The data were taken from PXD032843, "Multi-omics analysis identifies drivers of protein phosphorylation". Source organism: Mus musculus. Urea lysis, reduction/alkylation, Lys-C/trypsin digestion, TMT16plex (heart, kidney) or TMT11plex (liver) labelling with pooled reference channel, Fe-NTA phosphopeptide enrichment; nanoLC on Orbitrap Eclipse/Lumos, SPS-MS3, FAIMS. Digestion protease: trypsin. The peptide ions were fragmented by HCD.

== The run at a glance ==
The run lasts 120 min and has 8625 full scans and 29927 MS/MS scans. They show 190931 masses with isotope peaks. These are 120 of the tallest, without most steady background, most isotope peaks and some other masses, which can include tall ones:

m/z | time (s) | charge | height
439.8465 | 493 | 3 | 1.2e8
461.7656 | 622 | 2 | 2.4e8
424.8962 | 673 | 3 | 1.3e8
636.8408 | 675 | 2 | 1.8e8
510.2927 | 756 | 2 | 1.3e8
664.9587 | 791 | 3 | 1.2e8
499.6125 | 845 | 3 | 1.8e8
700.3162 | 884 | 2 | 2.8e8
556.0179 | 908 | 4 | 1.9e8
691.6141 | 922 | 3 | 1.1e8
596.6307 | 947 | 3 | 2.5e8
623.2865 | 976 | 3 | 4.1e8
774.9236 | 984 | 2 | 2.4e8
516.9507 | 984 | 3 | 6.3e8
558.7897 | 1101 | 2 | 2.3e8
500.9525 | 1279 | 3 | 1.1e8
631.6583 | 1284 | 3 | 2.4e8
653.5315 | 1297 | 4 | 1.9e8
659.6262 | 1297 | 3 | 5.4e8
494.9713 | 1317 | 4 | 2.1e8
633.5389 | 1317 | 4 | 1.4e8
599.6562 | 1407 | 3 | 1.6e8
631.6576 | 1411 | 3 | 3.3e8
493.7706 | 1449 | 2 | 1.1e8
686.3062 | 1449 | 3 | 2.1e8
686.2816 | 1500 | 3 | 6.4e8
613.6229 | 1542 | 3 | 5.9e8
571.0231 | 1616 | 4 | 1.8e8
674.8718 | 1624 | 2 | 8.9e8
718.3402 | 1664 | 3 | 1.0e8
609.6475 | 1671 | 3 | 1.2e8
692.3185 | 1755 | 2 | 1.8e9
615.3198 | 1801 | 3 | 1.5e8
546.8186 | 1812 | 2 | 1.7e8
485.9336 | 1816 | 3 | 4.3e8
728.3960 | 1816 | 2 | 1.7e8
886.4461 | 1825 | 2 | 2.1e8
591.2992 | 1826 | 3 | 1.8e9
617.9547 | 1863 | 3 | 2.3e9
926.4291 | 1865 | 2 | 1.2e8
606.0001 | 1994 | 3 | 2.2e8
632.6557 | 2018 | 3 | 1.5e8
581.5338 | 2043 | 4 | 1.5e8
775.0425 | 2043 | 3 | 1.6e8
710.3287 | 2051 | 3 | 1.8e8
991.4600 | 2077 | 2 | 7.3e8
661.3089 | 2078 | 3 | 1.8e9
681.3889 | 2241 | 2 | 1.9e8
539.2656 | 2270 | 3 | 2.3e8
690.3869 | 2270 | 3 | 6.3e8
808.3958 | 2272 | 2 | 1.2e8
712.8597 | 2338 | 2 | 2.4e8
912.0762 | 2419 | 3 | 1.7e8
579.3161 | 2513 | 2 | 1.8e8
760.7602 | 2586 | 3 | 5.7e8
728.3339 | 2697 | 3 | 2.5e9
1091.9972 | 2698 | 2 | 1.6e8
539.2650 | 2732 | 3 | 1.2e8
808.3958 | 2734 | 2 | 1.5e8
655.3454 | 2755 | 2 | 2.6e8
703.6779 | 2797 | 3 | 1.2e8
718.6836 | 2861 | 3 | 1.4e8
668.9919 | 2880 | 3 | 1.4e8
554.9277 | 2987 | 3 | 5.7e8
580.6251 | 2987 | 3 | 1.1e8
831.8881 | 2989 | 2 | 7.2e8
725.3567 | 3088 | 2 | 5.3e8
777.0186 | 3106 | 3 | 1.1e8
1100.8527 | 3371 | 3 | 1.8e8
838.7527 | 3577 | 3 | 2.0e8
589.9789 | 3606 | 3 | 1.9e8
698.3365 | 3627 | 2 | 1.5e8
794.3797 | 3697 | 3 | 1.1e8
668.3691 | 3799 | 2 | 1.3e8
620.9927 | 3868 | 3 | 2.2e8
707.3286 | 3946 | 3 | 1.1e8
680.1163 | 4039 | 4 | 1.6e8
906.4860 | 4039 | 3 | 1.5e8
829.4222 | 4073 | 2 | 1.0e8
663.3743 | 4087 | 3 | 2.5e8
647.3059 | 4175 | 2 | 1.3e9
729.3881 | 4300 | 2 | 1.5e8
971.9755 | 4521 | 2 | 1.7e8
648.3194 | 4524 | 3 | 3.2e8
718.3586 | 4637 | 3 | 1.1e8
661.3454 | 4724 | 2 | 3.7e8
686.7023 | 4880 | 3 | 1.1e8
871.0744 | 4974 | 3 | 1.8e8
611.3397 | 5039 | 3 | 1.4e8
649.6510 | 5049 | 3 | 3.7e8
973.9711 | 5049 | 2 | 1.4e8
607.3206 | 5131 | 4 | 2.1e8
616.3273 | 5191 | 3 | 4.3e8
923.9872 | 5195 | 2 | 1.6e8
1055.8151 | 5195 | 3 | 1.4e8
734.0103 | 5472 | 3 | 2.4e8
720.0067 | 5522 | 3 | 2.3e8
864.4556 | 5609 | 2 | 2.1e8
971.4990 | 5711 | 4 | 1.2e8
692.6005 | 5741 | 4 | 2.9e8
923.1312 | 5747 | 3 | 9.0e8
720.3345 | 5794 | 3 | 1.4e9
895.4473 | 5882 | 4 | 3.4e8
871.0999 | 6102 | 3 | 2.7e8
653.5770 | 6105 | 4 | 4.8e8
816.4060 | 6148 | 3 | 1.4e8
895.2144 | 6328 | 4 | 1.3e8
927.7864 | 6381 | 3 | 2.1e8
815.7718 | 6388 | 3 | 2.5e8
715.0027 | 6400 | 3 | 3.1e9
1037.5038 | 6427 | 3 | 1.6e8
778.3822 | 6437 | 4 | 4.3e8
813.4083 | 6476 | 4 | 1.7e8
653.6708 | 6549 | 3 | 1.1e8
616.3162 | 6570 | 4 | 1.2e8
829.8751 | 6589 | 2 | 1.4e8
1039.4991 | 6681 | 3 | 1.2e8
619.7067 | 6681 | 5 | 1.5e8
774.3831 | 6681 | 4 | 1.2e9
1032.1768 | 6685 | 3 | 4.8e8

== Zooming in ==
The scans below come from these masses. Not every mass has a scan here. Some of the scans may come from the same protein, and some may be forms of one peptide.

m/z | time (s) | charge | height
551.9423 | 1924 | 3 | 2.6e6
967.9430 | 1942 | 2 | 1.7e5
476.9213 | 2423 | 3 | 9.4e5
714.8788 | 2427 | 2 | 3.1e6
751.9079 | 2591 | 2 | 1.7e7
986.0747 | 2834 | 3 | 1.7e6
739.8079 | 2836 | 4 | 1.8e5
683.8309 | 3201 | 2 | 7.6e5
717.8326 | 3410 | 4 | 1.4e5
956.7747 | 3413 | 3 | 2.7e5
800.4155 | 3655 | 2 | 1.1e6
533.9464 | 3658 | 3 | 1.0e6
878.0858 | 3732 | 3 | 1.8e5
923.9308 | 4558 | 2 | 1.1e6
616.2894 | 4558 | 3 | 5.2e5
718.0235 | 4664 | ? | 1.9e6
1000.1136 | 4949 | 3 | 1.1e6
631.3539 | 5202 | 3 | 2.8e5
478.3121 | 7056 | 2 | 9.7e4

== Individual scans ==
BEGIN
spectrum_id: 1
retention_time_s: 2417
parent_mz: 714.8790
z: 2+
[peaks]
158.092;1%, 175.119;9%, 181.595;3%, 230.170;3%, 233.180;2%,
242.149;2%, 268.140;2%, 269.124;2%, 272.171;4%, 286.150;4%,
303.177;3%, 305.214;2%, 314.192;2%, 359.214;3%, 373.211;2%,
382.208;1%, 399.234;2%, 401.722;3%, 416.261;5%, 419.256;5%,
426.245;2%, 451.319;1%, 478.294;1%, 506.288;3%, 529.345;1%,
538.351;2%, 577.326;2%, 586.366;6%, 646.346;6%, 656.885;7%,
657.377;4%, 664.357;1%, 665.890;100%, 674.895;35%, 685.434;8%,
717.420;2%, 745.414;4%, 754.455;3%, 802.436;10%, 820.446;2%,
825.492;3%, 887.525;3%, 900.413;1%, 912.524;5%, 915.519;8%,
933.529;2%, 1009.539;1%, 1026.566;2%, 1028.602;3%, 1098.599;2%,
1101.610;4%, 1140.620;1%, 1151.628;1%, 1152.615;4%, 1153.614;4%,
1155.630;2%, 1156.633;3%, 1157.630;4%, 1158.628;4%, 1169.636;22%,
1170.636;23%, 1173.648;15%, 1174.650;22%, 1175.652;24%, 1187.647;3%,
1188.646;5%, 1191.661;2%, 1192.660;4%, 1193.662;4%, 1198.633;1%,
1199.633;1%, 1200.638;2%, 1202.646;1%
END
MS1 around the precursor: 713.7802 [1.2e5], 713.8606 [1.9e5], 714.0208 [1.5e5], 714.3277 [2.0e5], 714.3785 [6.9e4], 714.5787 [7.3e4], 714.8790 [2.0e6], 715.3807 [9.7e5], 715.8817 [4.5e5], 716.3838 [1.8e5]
What each peak is: 175.12 (y1 +R), 303.18 (y2 +Q), 416.26 (y3 +I), 529.35 (y4 +I), 586.37 (y5 +G), 685.43 (y6 +V), 419.26 (b1 +[+304.2071]-N), 506.29 (b2 +S), 577.33 (b3 +A), 900.41 (b6 +S[+79.9663]VG), 158.09 (y1-NH3), 286.15 (y2-NH3), 399.23 (y3-NH3), 754.46 (y7-H3PO4), 825.49 (y8-H3PO4), 912.52 (y9-H3PO4), 646.35 (b4-H3PO4), 745.41 (b5-H3PO4), 802.44 (b6-H3PO4), 915.52 (b7-H3PO4), 1028.60 (b8-H3PO4), 478.29 (a2), 665.89 (parent-H3PO4 2+), 242.15 (int(IQ)), 305.21 (tag ion)
Likeliest peptide: [+304.2071]-NSAS[+79.9663]VGIIQR
Chance of being right: 99%
Competing matches: n/a

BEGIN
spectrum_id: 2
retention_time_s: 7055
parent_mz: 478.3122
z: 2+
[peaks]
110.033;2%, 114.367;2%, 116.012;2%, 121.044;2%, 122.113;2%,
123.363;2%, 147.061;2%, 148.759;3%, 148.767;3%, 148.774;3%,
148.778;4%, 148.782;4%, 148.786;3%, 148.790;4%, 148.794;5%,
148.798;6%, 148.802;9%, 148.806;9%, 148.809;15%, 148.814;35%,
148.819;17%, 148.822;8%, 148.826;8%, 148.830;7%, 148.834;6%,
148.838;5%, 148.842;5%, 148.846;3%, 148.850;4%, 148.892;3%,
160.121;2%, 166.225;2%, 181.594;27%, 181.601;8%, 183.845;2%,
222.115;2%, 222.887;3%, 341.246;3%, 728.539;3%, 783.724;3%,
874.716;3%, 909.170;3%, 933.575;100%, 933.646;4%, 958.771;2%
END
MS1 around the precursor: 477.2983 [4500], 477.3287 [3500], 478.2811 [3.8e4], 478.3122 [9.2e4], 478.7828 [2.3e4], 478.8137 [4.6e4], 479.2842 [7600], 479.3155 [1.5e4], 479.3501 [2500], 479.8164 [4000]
What each peak is: nothing assigned
Likeliest peptide: unassigned

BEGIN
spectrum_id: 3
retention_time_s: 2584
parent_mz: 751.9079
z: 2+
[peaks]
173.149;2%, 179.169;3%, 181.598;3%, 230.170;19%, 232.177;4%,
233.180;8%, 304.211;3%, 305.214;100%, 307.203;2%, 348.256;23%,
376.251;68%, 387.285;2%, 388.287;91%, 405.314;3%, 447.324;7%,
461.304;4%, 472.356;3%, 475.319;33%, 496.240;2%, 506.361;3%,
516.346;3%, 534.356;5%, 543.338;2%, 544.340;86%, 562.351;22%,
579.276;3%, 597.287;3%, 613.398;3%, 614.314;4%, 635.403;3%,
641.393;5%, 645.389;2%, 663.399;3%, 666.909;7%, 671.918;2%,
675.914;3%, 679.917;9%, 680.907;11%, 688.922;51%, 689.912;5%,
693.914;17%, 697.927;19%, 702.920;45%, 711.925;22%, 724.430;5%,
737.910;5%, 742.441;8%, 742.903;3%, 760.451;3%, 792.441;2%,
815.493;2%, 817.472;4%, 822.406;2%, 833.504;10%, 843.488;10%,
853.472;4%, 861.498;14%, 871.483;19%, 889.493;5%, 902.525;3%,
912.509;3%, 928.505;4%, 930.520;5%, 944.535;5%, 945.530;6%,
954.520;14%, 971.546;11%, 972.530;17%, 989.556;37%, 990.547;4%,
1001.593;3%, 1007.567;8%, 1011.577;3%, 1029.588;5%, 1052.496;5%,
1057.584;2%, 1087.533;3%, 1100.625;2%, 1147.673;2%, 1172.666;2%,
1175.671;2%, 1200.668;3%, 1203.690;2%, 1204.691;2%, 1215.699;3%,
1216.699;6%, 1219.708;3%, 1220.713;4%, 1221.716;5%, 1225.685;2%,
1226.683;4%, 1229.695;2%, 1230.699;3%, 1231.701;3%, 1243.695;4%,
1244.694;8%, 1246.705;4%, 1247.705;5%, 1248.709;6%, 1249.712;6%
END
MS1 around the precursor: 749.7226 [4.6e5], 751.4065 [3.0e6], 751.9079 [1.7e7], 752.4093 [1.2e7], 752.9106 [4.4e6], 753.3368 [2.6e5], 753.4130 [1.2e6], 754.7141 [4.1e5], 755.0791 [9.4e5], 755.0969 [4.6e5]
What each peak is: 861.50 (y5), 376.25 (b1 +[+304.2071]-A), 475.32 (b2 +V), 1052.50 (b7), 843.49 (y5-H2O), 930.52 (y6-H3PO4), 1029.59 (y7-H3PO4), 544.34 (b3-H3PO4), 641.39 (b4-H3PO4), 954.52 (b7-H3PO4), 348.26 (a1), 447.32 (a2), 614.31 (a3), 702.92 (parent-H3PO4 2+), 742.90 (parent-H2O 2+), 305.21 (tag ion)
Likeliest peptide: [+304.2071]-AVS[+79.9663]PPTDK[+304.2071]
Chance of being right: 40%
Competing matches: [+304.2071]-AS[+79.9663]VPTPDK[+304.2071] (25%); [+304.2071]-AS[+79.9663]VPPTDK[+304.2071] (5%)
The order of two neighbouring residues is in doubt.

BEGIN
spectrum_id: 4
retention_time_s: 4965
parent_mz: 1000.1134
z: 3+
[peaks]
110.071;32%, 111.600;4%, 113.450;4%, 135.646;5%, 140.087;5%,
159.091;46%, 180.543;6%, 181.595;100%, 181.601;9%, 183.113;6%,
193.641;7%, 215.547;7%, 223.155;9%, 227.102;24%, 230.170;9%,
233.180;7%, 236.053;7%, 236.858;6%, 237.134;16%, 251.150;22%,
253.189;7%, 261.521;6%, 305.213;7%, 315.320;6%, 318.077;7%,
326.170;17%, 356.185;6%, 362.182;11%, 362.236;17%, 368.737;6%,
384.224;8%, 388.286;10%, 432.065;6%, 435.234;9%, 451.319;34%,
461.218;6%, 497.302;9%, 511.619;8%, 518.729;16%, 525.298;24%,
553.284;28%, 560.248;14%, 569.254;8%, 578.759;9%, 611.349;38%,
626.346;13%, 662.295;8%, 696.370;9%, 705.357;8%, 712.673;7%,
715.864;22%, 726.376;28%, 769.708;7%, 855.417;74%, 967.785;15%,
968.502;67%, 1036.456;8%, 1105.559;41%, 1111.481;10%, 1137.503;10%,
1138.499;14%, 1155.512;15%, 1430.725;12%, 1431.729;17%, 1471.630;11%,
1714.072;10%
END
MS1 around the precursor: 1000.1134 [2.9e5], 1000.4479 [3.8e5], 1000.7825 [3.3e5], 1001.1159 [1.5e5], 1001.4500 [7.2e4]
What each peak is: 451.32 (y1 +K[+304.2071]), 611.35 (y2 +C[+57.0215]), 726.38 (y3 +D), 855.42 (y4 +E), 968.50 (y5 +L), 1105.56 (y6 +H), 553.28 (y6 2+), 1430.73 (y9 +PEV), 715.86 (y9 2+), 362.24 (b1 +[+304.2071]-G), 525.30 (b2 +Y), 626.35 (b3 +T), 1155.51 (b8-H3PO4), 497.30 (a2), 223.16 (int(HL-CO)), 227.10 (int(EP)), 237.13 (int(VH)), 251.15 (int(HL)), 326.17 (int(PEV)), 705.36 (int(PEVHLE)), 110.07 (immonium H), 159.09 (immonium W), 305.21 (tag ion), 1431.73 (y9 M+1)
Likeliest peptide: [+304.2071]-GYTS[+79.9663]EDDTWEPEVHLEDC[+57.0215]K[+304.2071]
Chance of being right: 70%
Competing matches: [+304.2071]-GYTSEDDT[+79.9663]WEPEVHLEDC[+57.0215]K[+304.2071] (25%)
The peaks do not settle the modification site.

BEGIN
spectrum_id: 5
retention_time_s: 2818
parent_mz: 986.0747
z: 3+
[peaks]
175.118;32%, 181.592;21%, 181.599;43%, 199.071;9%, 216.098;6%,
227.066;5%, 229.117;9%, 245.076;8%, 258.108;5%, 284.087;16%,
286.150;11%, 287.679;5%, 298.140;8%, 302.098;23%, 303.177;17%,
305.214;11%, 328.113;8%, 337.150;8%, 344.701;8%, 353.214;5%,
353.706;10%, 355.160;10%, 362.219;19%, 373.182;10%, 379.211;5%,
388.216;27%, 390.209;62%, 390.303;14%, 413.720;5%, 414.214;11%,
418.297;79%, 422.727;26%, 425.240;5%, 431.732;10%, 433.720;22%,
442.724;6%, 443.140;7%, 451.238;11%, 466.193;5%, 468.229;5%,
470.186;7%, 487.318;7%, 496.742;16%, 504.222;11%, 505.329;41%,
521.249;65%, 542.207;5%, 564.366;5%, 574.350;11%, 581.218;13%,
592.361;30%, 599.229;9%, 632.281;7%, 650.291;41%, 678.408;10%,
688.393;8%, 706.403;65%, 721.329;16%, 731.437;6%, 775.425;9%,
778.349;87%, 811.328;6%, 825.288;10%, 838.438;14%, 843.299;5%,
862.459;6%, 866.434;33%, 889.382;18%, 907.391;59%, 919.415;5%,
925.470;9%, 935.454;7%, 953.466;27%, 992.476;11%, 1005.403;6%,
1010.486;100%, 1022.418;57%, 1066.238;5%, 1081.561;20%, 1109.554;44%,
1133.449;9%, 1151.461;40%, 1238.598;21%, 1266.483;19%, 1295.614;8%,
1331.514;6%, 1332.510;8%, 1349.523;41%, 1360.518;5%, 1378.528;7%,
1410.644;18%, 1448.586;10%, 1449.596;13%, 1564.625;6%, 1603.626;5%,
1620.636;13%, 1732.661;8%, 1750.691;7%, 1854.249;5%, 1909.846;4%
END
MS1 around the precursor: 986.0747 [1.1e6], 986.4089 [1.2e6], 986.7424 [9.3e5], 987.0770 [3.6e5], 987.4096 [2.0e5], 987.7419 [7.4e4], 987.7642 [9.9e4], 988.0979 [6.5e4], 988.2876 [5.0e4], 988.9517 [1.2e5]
What each peak is: 175.12 (y1 +R), 303.18 (y2 +Q), 390.21 (y3 +S), 521.25 (y4 +M), 650.29 (y5 +E), 721.33 (y6 +A), 778.35 (y7 +G), 907.39 (y8 +E), 1022.42 (y9 +D), 1151.46 (y10 +E), 1266.48 (y11 +D), 418.30 (b1 +[+304.2071]-L), 505.33 (b2 +S), 592.36 (b3 +S), 706.40 (b4 +N), 866.43 (b5 +C[+57.0215]), 953.47 (b6 +S), 1010.49 (b7 +G), 1109.55 (b8 +V), 1238.60 (b9 +E), 1295.61 (b10 +G), 1410.64 (b11 +D), 286.15 (y2-NH3), 373.18 (y3-NH3), 504.22 (y4-NH3), 632.28 (y5-H2O), 889.38 (y8-H2O), 1133.45 (y10-H2O), 1349.52 (y12-H3PO4), 1448.59 (y13-H3PO4), 1620.64 (y15-H3PO4), 487.32 (b2-H2O), 574.35 (b3-H2O), 688.39 (b4-H2O), 935.45 (b6-H2O), 992.48 (b7-H2O), 390.30 (a1), 564.37 (a3), 678.41 (a4), 838.44 (a5), 925.47 (a6), 1081.56 (a8), 216.10 (int(SQ)), 227.07 (int(DE-H2O)), 229.12 (int(VE)), 245.08 (int(DE)), 258.11 (int(EGA)), 284.09 (int(EGD-H2O)), 302.10 (int(EGD)), 305.21 (tag ion), 1449.60 (y13-H3PO4 M+1)
Likeliest peptide: [+304.2071]-LSSNC[+57.0215]SGVEGDVT[+79.9663]DEDEGAEMSQR
Chance of being right: 99%
Competing matches: n/a

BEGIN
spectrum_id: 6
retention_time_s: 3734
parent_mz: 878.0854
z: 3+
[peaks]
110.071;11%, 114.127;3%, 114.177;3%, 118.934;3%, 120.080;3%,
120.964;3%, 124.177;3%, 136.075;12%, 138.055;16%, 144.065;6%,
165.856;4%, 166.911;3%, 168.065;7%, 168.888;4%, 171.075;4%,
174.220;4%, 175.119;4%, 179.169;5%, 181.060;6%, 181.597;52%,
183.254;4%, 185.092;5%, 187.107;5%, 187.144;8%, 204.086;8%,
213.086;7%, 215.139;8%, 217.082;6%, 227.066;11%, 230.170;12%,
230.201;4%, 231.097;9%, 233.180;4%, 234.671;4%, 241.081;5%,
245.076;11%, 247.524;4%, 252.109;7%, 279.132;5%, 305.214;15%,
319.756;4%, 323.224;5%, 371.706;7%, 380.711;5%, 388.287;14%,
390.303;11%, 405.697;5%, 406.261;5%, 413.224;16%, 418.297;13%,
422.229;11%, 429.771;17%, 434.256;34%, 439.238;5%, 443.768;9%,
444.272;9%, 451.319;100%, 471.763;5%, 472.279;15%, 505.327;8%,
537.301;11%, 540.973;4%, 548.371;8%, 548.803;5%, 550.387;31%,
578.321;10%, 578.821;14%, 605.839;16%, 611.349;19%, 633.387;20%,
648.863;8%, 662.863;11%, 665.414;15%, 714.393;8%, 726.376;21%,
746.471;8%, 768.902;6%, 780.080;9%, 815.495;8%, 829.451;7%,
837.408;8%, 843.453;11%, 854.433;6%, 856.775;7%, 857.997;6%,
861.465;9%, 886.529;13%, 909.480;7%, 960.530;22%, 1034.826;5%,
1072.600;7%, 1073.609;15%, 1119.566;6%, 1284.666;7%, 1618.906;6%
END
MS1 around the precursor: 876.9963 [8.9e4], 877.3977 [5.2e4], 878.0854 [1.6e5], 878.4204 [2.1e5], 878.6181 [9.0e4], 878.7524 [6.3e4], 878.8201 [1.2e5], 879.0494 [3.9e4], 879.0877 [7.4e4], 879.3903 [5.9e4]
What each peak is: 451.32 (y1 +K[+304.2071]), 611.35 (y2 +C[+57.0215]), 726.38 (y3 +D), 854.43 (y4 +Q), 418.30 (b1 +[+304.2071]-L), 505.33 (b2 +S), 633.39 (b3 +Q), 746.47 (b4 +I), 837.41 (y4-NH3), 815.50 (b5-H3PO4), 886.53 (b6-H3PO4), 1072.60 (b8-H3PO4), 390.30 (a1), 136.08 (immonium Y), 305.21 (tag ion)
Likeliest peptide: [+304.2071]-LSQIS[+79.9663]AGETEYNTQDC[+57.0215]K[+304.2071]
Chance of being right: 99%
Competing matches: n/a

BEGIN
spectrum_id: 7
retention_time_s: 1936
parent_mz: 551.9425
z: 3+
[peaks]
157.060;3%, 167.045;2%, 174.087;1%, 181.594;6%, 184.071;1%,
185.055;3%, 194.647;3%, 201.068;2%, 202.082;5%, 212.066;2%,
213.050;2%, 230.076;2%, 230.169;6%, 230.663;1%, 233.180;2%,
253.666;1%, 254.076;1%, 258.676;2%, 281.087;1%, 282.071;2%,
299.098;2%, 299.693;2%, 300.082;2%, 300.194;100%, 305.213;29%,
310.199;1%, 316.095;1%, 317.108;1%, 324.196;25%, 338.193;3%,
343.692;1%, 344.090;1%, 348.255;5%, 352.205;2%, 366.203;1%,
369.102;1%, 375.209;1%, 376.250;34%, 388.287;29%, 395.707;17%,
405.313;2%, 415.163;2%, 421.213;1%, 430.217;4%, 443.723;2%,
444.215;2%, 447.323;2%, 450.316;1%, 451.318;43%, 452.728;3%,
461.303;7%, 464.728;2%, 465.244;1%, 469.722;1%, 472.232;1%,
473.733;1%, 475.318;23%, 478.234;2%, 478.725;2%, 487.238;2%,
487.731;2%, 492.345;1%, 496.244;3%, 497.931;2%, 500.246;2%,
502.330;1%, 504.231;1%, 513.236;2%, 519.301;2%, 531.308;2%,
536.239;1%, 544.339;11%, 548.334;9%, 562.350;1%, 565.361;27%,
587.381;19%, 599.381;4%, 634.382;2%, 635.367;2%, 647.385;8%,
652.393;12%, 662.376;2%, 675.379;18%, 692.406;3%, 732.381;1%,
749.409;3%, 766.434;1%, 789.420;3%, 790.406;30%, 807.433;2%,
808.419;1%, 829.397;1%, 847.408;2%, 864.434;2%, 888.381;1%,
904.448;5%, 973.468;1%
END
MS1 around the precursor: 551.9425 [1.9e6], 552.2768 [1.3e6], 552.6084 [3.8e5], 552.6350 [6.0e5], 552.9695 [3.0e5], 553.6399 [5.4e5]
What each peak is: 451.32 (y1 +K[+304.2071]), 565.36 (y2 +N), 652.39 (y3 +S), 766.43 (y4 +N), 376.25 (b1 +[+304.2071]-A), 475.32 (b2 +V), 888.38 (b5 +S[+79.9663]MD), 548.33 (y2-NH3), 634.38 (y3-H2O), 635.37 (y3-NH3), 749.41 (y4-NH3), 375.21 (y4-NH3 2+), 864.43 (y5-NH3), 544.34 (b3-H3PO4), 675.38 (b4-H3PO4), 790.41 (b5-H3PO4), 904.45 (b6-H3PO4), 348.26 (a1), 447.32 (a2), 299.10 (int(DNS-H2O)), 317.11 (int(DNS)), 305.21 (tag ion)
Likeliest peptide: [+304.2071]-AVS[+79.9663]MDNSNK[+304.2071]
Chance of being right: 99%
Competing matches: n/a

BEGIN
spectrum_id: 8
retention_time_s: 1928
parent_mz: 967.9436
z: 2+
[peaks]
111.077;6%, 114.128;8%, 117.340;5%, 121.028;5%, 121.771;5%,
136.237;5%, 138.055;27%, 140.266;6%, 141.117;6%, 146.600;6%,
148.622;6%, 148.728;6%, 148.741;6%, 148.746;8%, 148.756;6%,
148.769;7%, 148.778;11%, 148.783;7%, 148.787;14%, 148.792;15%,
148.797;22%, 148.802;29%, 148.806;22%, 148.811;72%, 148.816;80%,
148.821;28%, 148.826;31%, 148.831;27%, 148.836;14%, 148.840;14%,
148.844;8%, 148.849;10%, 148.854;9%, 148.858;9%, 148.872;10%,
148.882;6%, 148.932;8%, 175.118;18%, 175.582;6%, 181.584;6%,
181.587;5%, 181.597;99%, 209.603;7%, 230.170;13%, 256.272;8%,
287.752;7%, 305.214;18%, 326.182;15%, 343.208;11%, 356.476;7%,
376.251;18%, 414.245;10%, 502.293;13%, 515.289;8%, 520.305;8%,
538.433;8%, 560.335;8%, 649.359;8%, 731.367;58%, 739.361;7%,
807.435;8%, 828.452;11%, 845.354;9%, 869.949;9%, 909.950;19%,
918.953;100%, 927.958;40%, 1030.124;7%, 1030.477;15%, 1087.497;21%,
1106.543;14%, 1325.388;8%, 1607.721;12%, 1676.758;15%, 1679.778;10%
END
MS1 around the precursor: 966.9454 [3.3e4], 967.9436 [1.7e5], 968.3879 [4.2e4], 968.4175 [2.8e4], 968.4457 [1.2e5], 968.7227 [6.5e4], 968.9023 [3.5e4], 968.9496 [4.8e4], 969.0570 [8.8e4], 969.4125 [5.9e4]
What each peak is: 175.12 (y1 +R), 343.21 (y3 +PA), 414.25 (y4 +A), 515.29 (y5 +T), 731.37 (y7 +SE), 1030.48 (y10 +PSD), 1087.50 (y11 +G), 376.25 (b1 +[+304.2071]-A), 520.31 (b3 +GS), 326.18 (y3-NH3), 502.29 (b3-H2O), 649.36 (b4-H2O), 807.44 (b6-H3PO4), 1106.54 (b9-H3PO4), 918.95 (parent-H3PO4 2+), 305.21 (tag ion)
Likeliest peptide: [+304.2071]-AGSFT[+79.9663]GPSDSETAPAR
Chance of being right: 60%
Competing matches: [+304.2071]-AGS[+79.9663]FTGPSDSETAPAR (35%)
The peaks do not settle the modification site.

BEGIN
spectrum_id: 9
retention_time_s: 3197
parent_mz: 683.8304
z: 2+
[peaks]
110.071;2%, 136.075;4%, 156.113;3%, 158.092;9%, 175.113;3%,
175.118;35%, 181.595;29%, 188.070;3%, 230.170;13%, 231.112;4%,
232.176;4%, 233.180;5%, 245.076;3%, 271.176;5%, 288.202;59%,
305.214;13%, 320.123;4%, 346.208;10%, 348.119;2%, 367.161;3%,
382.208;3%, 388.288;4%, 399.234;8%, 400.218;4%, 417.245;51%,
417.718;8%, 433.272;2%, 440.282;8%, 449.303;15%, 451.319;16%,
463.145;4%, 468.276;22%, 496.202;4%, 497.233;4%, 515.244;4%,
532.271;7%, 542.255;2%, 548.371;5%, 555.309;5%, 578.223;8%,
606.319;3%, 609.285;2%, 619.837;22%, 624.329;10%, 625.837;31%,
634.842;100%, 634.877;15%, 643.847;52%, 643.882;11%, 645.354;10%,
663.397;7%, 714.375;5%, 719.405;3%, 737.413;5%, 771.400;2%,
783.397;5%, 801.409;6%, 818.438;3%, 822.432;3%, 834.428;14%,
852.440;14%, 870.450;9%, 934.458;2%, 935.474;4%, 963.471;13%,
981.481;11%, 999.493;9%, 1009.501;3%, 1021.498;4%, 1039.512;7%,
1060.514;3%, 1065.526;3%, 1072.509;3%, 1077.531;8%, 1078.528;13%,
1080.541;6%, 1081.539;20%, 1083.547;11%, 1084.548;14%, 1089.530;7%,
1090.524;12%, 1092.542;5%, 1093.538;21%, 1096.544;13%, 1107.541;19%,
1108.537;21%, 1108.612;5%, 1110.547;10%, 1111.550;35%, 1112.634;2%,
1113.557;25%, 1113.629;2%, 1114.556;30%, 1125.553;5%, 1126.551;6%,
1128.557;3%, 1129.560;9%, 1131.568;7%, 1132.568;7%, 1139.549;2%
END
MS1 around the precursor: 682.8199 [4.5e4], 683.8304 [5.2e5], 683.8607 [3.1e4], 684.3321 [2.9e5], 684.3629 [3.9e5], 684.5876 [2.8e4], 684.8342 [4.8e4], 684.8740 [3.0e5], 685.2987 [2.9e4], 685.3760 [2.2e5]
What each peak is: 175.12 (y1 +R), 288.20 (y2 +L), 417.25 (y3 +E), 532.27 (y4 +D), 645.35 (y5 +L), 468.28 (b1 +[+304.2071]-Y), 555.31 (b2 +S), 158.09 (y1-NH3), 271.18 (y2-NH3), 399.23 (y3-H2O), 400.22 (y3-NH3), 515.24 (y4-NH3), 714.38 (y6-H3PO4), 801.41 (y7-H3PO4), 624.33 (b3-H3PO4), 737.41 (b4-H3PO4), 852.44 (b5-H3PO4), 981.48 (b6-H3PO4), 440.28 (a1), 634.84 (parent-H3PO4 2+), 136.08 (immonium Y), 305.21 (tag ion)
Likeliest peptide: [+304.2071]-YSS[+79.9663]LDELR
Chance of being right: 99%
Competing matches: n/a

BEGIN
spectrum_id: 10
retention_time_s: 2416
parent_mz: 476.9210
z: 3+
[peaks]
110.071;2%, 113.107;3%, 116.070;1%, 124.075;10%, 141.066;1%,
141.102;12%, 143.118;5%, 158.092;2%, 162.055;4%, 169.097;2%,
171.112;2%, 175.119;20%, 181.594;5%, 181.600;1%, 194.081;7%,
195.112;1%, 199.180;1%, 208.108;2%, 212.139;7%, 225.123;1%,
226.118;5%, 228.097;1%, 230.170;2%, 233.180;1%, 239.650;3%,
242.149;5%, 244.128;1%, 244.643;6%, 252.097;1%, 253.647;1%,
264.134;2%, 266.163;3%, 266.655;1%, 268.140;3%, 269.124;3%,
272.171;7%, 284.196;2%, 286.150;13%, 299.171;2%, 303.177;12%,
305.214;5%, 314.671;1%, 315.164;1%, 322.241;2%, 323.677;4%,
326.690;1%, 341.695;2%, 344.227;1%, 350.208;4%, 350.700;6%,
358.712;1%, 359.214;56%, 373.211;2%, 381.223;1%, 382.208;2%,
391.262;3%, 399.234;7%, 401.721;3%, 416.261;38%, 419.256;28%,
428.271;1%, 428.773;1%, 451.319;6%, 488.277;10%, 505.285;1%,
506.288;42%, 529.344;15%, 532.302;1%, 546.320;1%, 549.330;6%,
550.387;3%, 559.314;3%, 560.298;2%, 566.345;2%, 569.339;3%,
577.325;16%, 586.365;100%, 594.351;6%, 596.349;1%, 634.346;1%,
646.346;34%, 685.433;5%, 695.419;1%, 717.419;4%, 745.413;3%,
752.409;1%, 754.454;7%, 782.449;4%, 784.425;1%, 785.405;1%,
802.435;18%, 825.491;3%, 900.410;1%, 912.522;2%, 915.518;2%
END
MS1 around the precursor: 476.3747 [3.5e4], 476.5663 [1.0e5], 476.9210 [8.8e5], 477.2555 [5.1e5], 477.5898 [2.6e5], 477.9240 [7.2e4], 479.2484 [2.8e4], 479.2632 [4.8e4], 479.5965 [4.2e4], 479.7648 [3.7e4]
The same neutral mass as scan 1, at another charge and at about the same time. The peaks in common include that scan's b3, b6, y1, y2, y3, y4, y5 and y6.
What each peak is: 175.12 (y1 +R), 303.18 (y2 +Q), 416.26 (y3 +I), 529.34 (y4 +I), 586.37 (y5 +G), 685.43 (y6 +V), 419.26 (b1 +[+304.2071]-N), 506.29 (b2 +S), 577.33 (b3 +A), 900.41 (b6 +S[+79.9663]VG), 158.09 (y1-NH3), 286.15 (y2-NH3), 399.23 (y3-NH3), 569.34 (y5-NH3), 754.45 (y7-H3PO4), 825.49 (y8-H3PO4), 912.52 (y9-H3PO4), 488.28 (b2-H2O), 559.31 (b3-H2O), 560.30 (b3-NH3), 646.35 (b4-H3PO4), 745.41 (b5-H3PO4), 802.44 (b6-H3PO4), 915.52 (b7-H3PO4), 391.26 (a1), 549.33 (a3), 143.12 (int(GI-CO)), 171.11 (int(GI)), 242.15 (int(IQ)), 284.20 (int(GII)), 305.21 (tag ion)
Likeliest peptide: [+304.2071]-NSAS[+79.9663]VGIIQR
Chance of being right: 99%
Competing matches: n/a

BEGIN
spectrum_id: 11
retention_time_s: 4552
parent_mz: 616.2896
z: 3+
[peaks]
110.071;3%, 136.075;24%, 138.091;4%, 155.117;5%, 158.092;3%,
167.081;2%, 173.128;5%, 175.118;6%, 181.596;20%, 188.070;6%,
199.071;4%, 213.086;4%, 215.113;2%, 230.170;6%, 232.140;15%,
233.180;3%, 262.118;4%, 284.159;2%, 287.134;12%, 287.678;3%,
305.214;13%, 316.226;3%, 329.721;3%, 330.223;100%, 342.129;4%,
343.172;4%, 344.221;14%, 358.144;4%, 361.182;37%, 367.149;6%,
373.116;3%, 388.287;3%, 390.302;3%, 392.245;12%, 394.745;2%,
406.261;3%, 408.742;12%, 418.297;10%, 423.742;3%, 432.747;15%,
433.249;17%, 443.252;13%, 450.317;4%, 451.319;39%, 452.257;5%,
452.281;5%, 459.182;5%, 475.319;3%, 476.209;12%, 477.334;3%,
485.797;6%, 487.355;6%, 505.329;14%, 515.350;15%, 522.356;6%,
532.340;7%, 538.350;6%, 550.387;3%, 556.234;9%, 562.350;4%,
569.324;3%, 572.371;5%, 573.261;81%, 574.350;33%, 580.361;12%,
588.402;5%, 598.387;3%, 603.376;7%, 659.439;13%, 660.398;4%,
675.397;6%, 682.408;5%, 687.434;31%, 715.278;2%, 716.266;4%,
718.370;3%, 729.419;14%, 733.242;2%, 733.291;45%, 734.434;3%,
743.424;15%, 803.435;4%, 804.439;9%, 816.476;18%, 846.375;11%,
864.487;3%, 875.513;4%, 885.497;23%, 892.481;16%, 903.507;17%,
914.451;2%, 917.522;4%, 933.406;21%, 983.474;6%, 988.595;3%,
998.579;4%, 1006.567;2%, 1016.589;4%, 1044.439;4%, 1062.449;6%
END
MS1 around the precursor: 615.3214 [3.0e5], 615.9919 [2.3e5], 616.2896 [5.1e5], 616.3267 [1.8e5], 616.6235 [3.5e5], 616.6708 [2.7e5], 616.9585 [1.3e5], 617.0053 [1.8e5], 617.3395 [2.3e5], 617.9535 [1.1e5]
What each peak is: 175.12 (y1 +R), 232.14 (y2 +G), 361.18 (y3 +E), 476.21 (y4 +D), 573.26 (y5 +P), 287.13 (y5 2+), 733.29 (y6 +C[+57.0215]), 367.15 (y6 2+), 846.38 (y7 +L), 933.41 (y8 +S), 1062.45 (y9 +E), 392.25 (b1 +[+304.2071]-S), 505.33 (b2 +L), 914.45 (b5 +S[+79.9663]IE), 158.09 (y1-NH3), 215.11 (y2-NH3), 343.17 (y3-H2O), 459.18 (y4-NH3), 556.23 (y5-NH3), 715.28 (y6-H2O), 716.27 (y6-NH3), 358.14 (y6-H2O 2+), 1044.44 (y9-H2O), 574.35 (b3-H3PO4), 687.43 (b4-H3PO4), 816.48 (b5-H3PO4), 903.51 (b6-H3PO4), 983.47 (b6-H2O), 1016.59 (b7-H3PO4), 477.33 (a2), 213.09 (int(PD)), 342.13 (int(PDE)), 373.12 (int(C[+57.0215]PD)), 443.25 (int(IESL)), 305.21 (tag ion)
Likeliest peptide: [+304.2071]-SLS[+79.9663]IESLC[+57.0215]PDEGR
Chance of being right: 99%
Competing matches: n/a

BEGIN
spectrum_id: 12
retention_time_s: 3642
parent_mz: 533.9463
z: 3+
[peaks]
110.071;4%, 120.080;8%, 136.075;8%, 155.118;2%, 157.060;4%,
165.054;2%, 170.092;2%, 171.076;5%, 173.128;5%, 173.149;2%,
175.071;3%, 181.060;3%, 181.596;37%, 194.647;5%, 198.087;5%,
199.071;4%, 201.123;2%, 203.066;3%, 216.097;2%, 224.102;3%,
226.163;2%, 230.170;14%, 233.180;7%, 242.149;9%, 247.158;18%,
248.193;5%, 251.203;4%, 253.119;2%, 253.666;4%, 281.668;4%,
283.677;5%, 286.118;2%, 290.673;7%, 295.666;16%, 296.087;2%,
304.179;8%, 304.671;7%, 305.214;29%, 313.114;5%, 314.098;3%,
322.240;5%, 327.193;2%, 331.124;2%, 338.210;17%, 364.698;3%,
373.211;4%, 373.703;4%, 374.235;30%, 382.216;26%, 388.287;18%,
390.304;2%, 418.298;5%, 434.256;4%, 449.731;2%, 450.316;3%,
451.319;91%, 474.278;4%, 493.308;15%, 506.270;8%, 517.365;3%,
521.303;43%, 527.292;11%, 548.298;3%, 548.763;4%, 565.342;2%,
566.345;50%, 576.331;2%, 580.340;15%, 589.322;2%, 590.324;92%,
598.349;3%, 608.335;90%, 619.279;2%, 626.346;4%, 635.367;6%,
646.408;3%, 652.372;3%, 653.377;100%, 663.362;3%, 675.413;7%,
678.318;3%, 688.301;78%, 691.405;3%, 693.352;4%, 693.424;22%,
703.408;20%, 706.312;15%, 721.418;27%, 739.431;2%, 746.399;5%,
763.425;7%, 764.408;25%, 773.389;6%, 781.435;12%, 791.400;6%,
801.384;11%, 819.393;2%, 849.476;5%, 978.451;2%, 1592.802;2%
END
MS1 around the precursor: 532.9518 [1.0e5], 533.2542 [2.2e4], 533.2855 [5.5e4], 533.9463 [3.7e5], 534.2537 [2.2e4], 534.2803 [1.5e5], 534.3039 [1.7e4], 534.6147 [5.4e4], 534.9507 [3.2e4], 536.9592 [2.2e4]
What each peak is: 451.32 (y1 +K[+304.2071]), 226.16 (y1 2+), 566.35 (y2 +D), 283.68 (y2 2+), 653.38 (y3 +S), 327.19 (y3 2+), 781.44 (y4 +Q), 619.28 (b2 +[+304.2071]-S[+79.9663]F), 706.31 (b3 +S), 819.39 (b4 +L), 635.37 (y3-H2O), 763.43 (y4-H2O), 764.41 (y4-NH3), 382.22 (y4-H2O 2+), 521.30 (b2-H3PO4), 608.34 (b3-H3PO4), 688.30 (b3-H2O), 721.42 (b4-H3PO4), 801.38 (b4-H2O), 849.48 (b5-H3PO4), 678.32 (a3), 791.40 (a4), 173.13 (int(SL-CO)), 175.07 (int(SD-CO)), 198.09 (int(QS-H2O)), 201.12 (int(SL)), 203.07 (int(SD)), 216.10 (int(QS)), 242.15 (int(LQ)), 313.11 (int(QSD-H2O)), 331.12 (int(QSD)), 120.08 (immonium F), 305.21 (tag ion)
Likeliest peptide: [+304.2071]-S[+79.9663]FSLQSDK[+304.2071]
Chance of being right: 99%
Competing matches: n/a

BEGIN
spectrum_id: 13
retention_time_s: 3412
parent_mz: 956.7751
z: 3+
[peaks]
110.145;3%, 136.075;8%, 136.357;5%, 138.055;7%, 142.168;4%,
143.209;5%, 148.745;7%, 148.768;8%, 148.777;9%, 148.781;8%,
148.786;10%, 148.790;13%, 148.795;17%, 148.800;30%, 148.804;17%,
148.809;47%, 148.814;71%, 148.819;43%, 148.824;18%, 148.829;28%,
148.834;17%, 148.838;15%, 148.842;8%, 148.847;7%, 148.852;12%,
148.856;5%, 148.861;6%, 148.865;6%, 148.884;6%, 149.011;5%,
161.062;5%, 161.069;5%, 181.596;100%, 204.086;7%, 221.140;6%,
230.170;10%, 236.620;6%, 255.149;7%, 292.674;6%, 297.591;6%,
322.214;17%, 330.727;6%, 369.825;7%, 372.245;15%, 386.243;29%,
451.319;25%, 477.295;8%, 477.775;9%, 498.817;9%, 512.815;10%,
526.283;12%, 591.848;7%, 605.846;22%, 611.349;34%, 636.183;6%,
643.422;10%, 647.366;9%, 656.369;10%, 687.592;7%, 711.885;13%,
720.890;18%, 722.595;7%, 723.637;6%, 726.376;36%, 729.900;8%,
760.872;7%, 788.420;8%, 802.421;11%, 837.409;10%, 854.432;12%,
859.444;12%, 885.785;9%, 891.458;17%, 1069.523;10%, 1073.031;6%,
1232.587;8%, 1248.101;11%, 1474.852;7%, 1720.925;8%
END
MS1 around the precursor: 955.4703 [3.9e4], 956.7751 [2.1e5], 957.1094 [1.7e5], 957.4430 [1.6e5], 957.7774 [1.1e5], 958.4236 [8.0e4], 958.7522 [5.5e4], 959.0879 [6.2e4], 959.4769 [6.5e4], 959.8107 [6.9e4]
Relative to scan 6, this peptide measures about 236.07 Da heavier. Recurring here: scan 6's y1, y2, y3 and y4.
What each peak is: 451.32 (y1 +K[+304.2071]), 611.35 (y2 +C[+57.0215]), 726.38 (y3 +D), 854.43 (y4 +Q), 1069.52 (y6 +NT), 1232.59 (y7 +Y), 837.41 (y4-NH3), 643.42 (b3-H3PO4), 322.21 (b3-H3PO4 2+), 386.24 (b4-H3PO4 2+), 526.28 (b6-H3PO4 2+), 136.08 (immonium Y)
Likeliest peptide: [+304.2071]-RLS[+79.9663]QIS[+79.9663]AGETEYNTQDC[+57.0215]K[+304.2071]
Chance of being right: 98%
Competing matches: n/a

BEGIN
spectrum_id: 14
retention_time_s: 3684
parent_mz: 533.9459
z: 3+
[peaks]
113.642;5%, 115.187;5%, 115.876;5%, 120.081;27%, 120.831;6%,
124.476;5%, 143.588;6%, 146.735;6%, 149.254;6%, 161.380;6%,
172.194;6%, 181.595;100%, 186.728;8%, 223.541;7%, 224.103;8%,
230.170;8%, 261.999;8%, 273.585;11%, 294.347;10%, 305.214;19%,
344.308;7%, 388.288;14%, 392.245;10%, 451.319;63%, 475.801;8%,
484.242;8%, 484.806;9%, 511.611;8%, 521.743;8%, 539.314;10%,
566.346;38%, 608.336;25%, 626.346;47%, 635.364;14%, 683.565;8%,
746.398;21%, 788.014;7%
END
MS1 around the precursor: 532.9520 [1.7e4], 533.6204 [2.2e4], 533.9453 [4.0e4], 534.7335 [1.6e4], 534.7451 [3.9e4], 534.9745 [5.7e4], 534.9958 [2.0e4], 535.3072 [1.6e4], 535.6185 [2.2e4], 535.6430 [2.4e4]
What each peak is: 451.32 (y1 +K[+304.2071]), 566.35 (y2 +D), 392.25 (b1 +[+304.2071]-S), 539.31 (b2 +F), 626.35 (b3 +S), 635.36 (y3-H3PO4), 608.34 (b3-H2O), 120.08 (immonium F), 305.21 (tag ion)
Likeliest peptide: [+304.2071]-SFSLQS[+79.9663]DK[+304.2071]
Chance of being right: 99%
Competing matches: n/a

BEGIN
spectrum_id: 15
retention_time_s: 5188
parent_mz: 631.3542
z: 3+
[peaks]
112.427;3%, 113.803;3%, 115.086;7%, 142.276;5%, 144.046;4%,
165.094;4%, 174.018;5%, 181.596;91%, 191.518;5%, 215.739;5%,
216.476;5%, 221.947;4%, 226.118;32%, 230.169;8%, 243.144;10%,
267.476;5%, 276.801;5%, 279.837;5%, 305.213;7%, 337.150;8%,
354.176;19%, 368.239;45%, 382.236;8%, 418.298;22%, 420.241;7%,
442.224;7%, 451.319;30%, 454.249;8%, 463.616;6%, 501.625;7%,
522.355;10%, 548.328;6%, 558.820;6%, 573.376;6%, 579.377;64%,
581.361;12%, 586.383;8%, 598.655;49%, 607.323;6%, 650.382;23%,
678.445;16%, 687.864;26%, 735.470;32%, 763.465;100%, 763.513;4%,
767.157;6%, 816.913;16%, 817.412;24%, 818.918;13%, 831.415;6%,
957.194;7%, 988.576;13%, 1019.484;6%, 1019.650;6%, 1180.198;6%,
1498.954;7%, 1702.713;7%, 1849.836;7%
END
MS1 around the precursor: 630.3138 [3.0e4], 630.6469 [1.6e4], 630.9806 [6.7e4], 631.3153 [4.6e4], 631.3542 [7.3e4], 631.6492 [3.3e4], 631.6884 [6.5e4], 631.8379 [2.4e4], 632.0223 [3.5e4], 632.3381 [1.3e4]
What each peak is: 451.32 (y1 +K[+304.2071]), 522.36 (y2 +A), 579.38 (y3 +G), 678.45 (y4 +V), 382.24 (y8 3+), 418.30 (b1 +[+304.2071]-L), 581.36 (b2 +Y), 650.38 (b3-H3PO4), 763.47 (b4-H3PO4), 988.58 (b6-H3PO4), 354.18 (int(PQQ)), 305.21 (tag ion)
Likeliest peptide: [+304.2071]-LYS[+79.9663]LPQQVGAK[+304.2071]
Chance of being right: 99%
Competing matches: n/a

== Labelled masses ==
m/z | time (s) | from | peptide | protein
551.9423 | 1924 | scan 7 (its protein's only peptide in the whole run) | [+304.2071]-AVS[+79.9663]MDNSNK[+304.2071] | Foxo3 (rests on one peptide)
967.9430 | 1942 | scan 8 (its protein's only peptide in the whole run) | [+304.2071]-AGSFT[+79.9663]GPSDSETAPAR (site uncertain) | Cep170b (rests on one peptide)
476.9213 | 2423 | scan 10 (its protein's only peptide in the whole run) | [+304.2071]-NSAS[+79.9663]VGIIQR | Gpat3 (rests on one peptide)
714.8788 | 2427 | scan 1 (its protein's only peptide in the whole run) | [+304.2071]-NSAS[+79.9663]VGIIQR | Gpat3 (rests on one peptide)
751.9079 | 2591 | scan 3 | [+304.2071]-AVS[+79.9663]PPTDK[+304.2071] (only a guess) | -
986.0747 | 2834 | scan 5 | [+304.2071]-LSSNC[+57.0215]SGVEGDVT[+79.9663]DEDEGAEMSQR | Plcl2
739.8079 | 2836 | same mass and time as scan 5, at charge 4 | [+304.2071]-LSSNC[+57.0215]SGVEGDVT[+79.9663]DEDEGAEMSQR | Plcl2
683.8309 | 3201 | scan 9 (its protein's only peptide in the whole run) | [+304.2071]-YSS[+79.9663]LDELR | gag (rests on one peptide)
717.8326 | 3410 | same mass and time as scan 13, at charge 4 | [+304.2071]-RLS[+79.9663]QIS[+79.9663]AGETEYNTQDC[+57.0215]K[+304.2071] | Nbeal1
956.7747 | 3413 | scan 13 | [+304.2071]-RLS[+79.9663]QIS[+79.9663]AGETEYNTQDC[+57.0215]K[+304.2071] | Nbeal1
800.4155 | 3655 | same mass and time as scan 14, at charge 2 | [+304.2071]-SFSLQS[+79.9663]DK[+304.2071] | Nbeal1
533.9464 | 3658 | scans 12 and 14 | [+304.2071]-S[+79.9663]FSLQSDK[+304.2071] | Nbeal1
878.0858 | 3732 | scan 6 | [+304.2071]-LSQIS[+79.9663]AGETEYNTQDC[+57.0215]K[+304.2071] | Nbeal1
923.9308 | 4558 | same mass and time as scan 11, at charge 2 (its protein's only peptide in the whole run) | [+304.2071]-SLS[+79.9663]IESLC[+57.0215]PDEGR | Stard8 (rests on one peptide)
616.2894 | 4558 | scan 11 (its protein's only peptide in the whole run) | [+304.2071]-SLS[+79.9663]IESLC[+57.0215]PDEGR | Stard8 (rests on one peptide)
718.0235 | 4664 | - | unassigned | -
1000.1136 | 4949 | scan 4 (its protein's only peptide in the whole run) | [+304.2071]-GYTS[+79.9663]EDDTWEPEVHLEDC[+57.0215]K[+304.2071] (site uncertain) | Mphosph8 (rests on one peptide)
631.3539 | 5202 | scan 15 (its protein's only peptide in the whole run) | [+304.2071]-LYS[+79.9663]LPQQVGAK[+304.2071] | Hcn4 (rests on one peptide)
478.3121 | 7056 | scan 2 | unassigned | -

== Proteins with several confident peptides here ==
- Scans 6, 12, 13 and 14: 3 peptides of Neurobeachin like 1 (Nbeal1, E9PYP2). These scans cover residues 1401-1408 and 2671-2688 of its 2688 residues.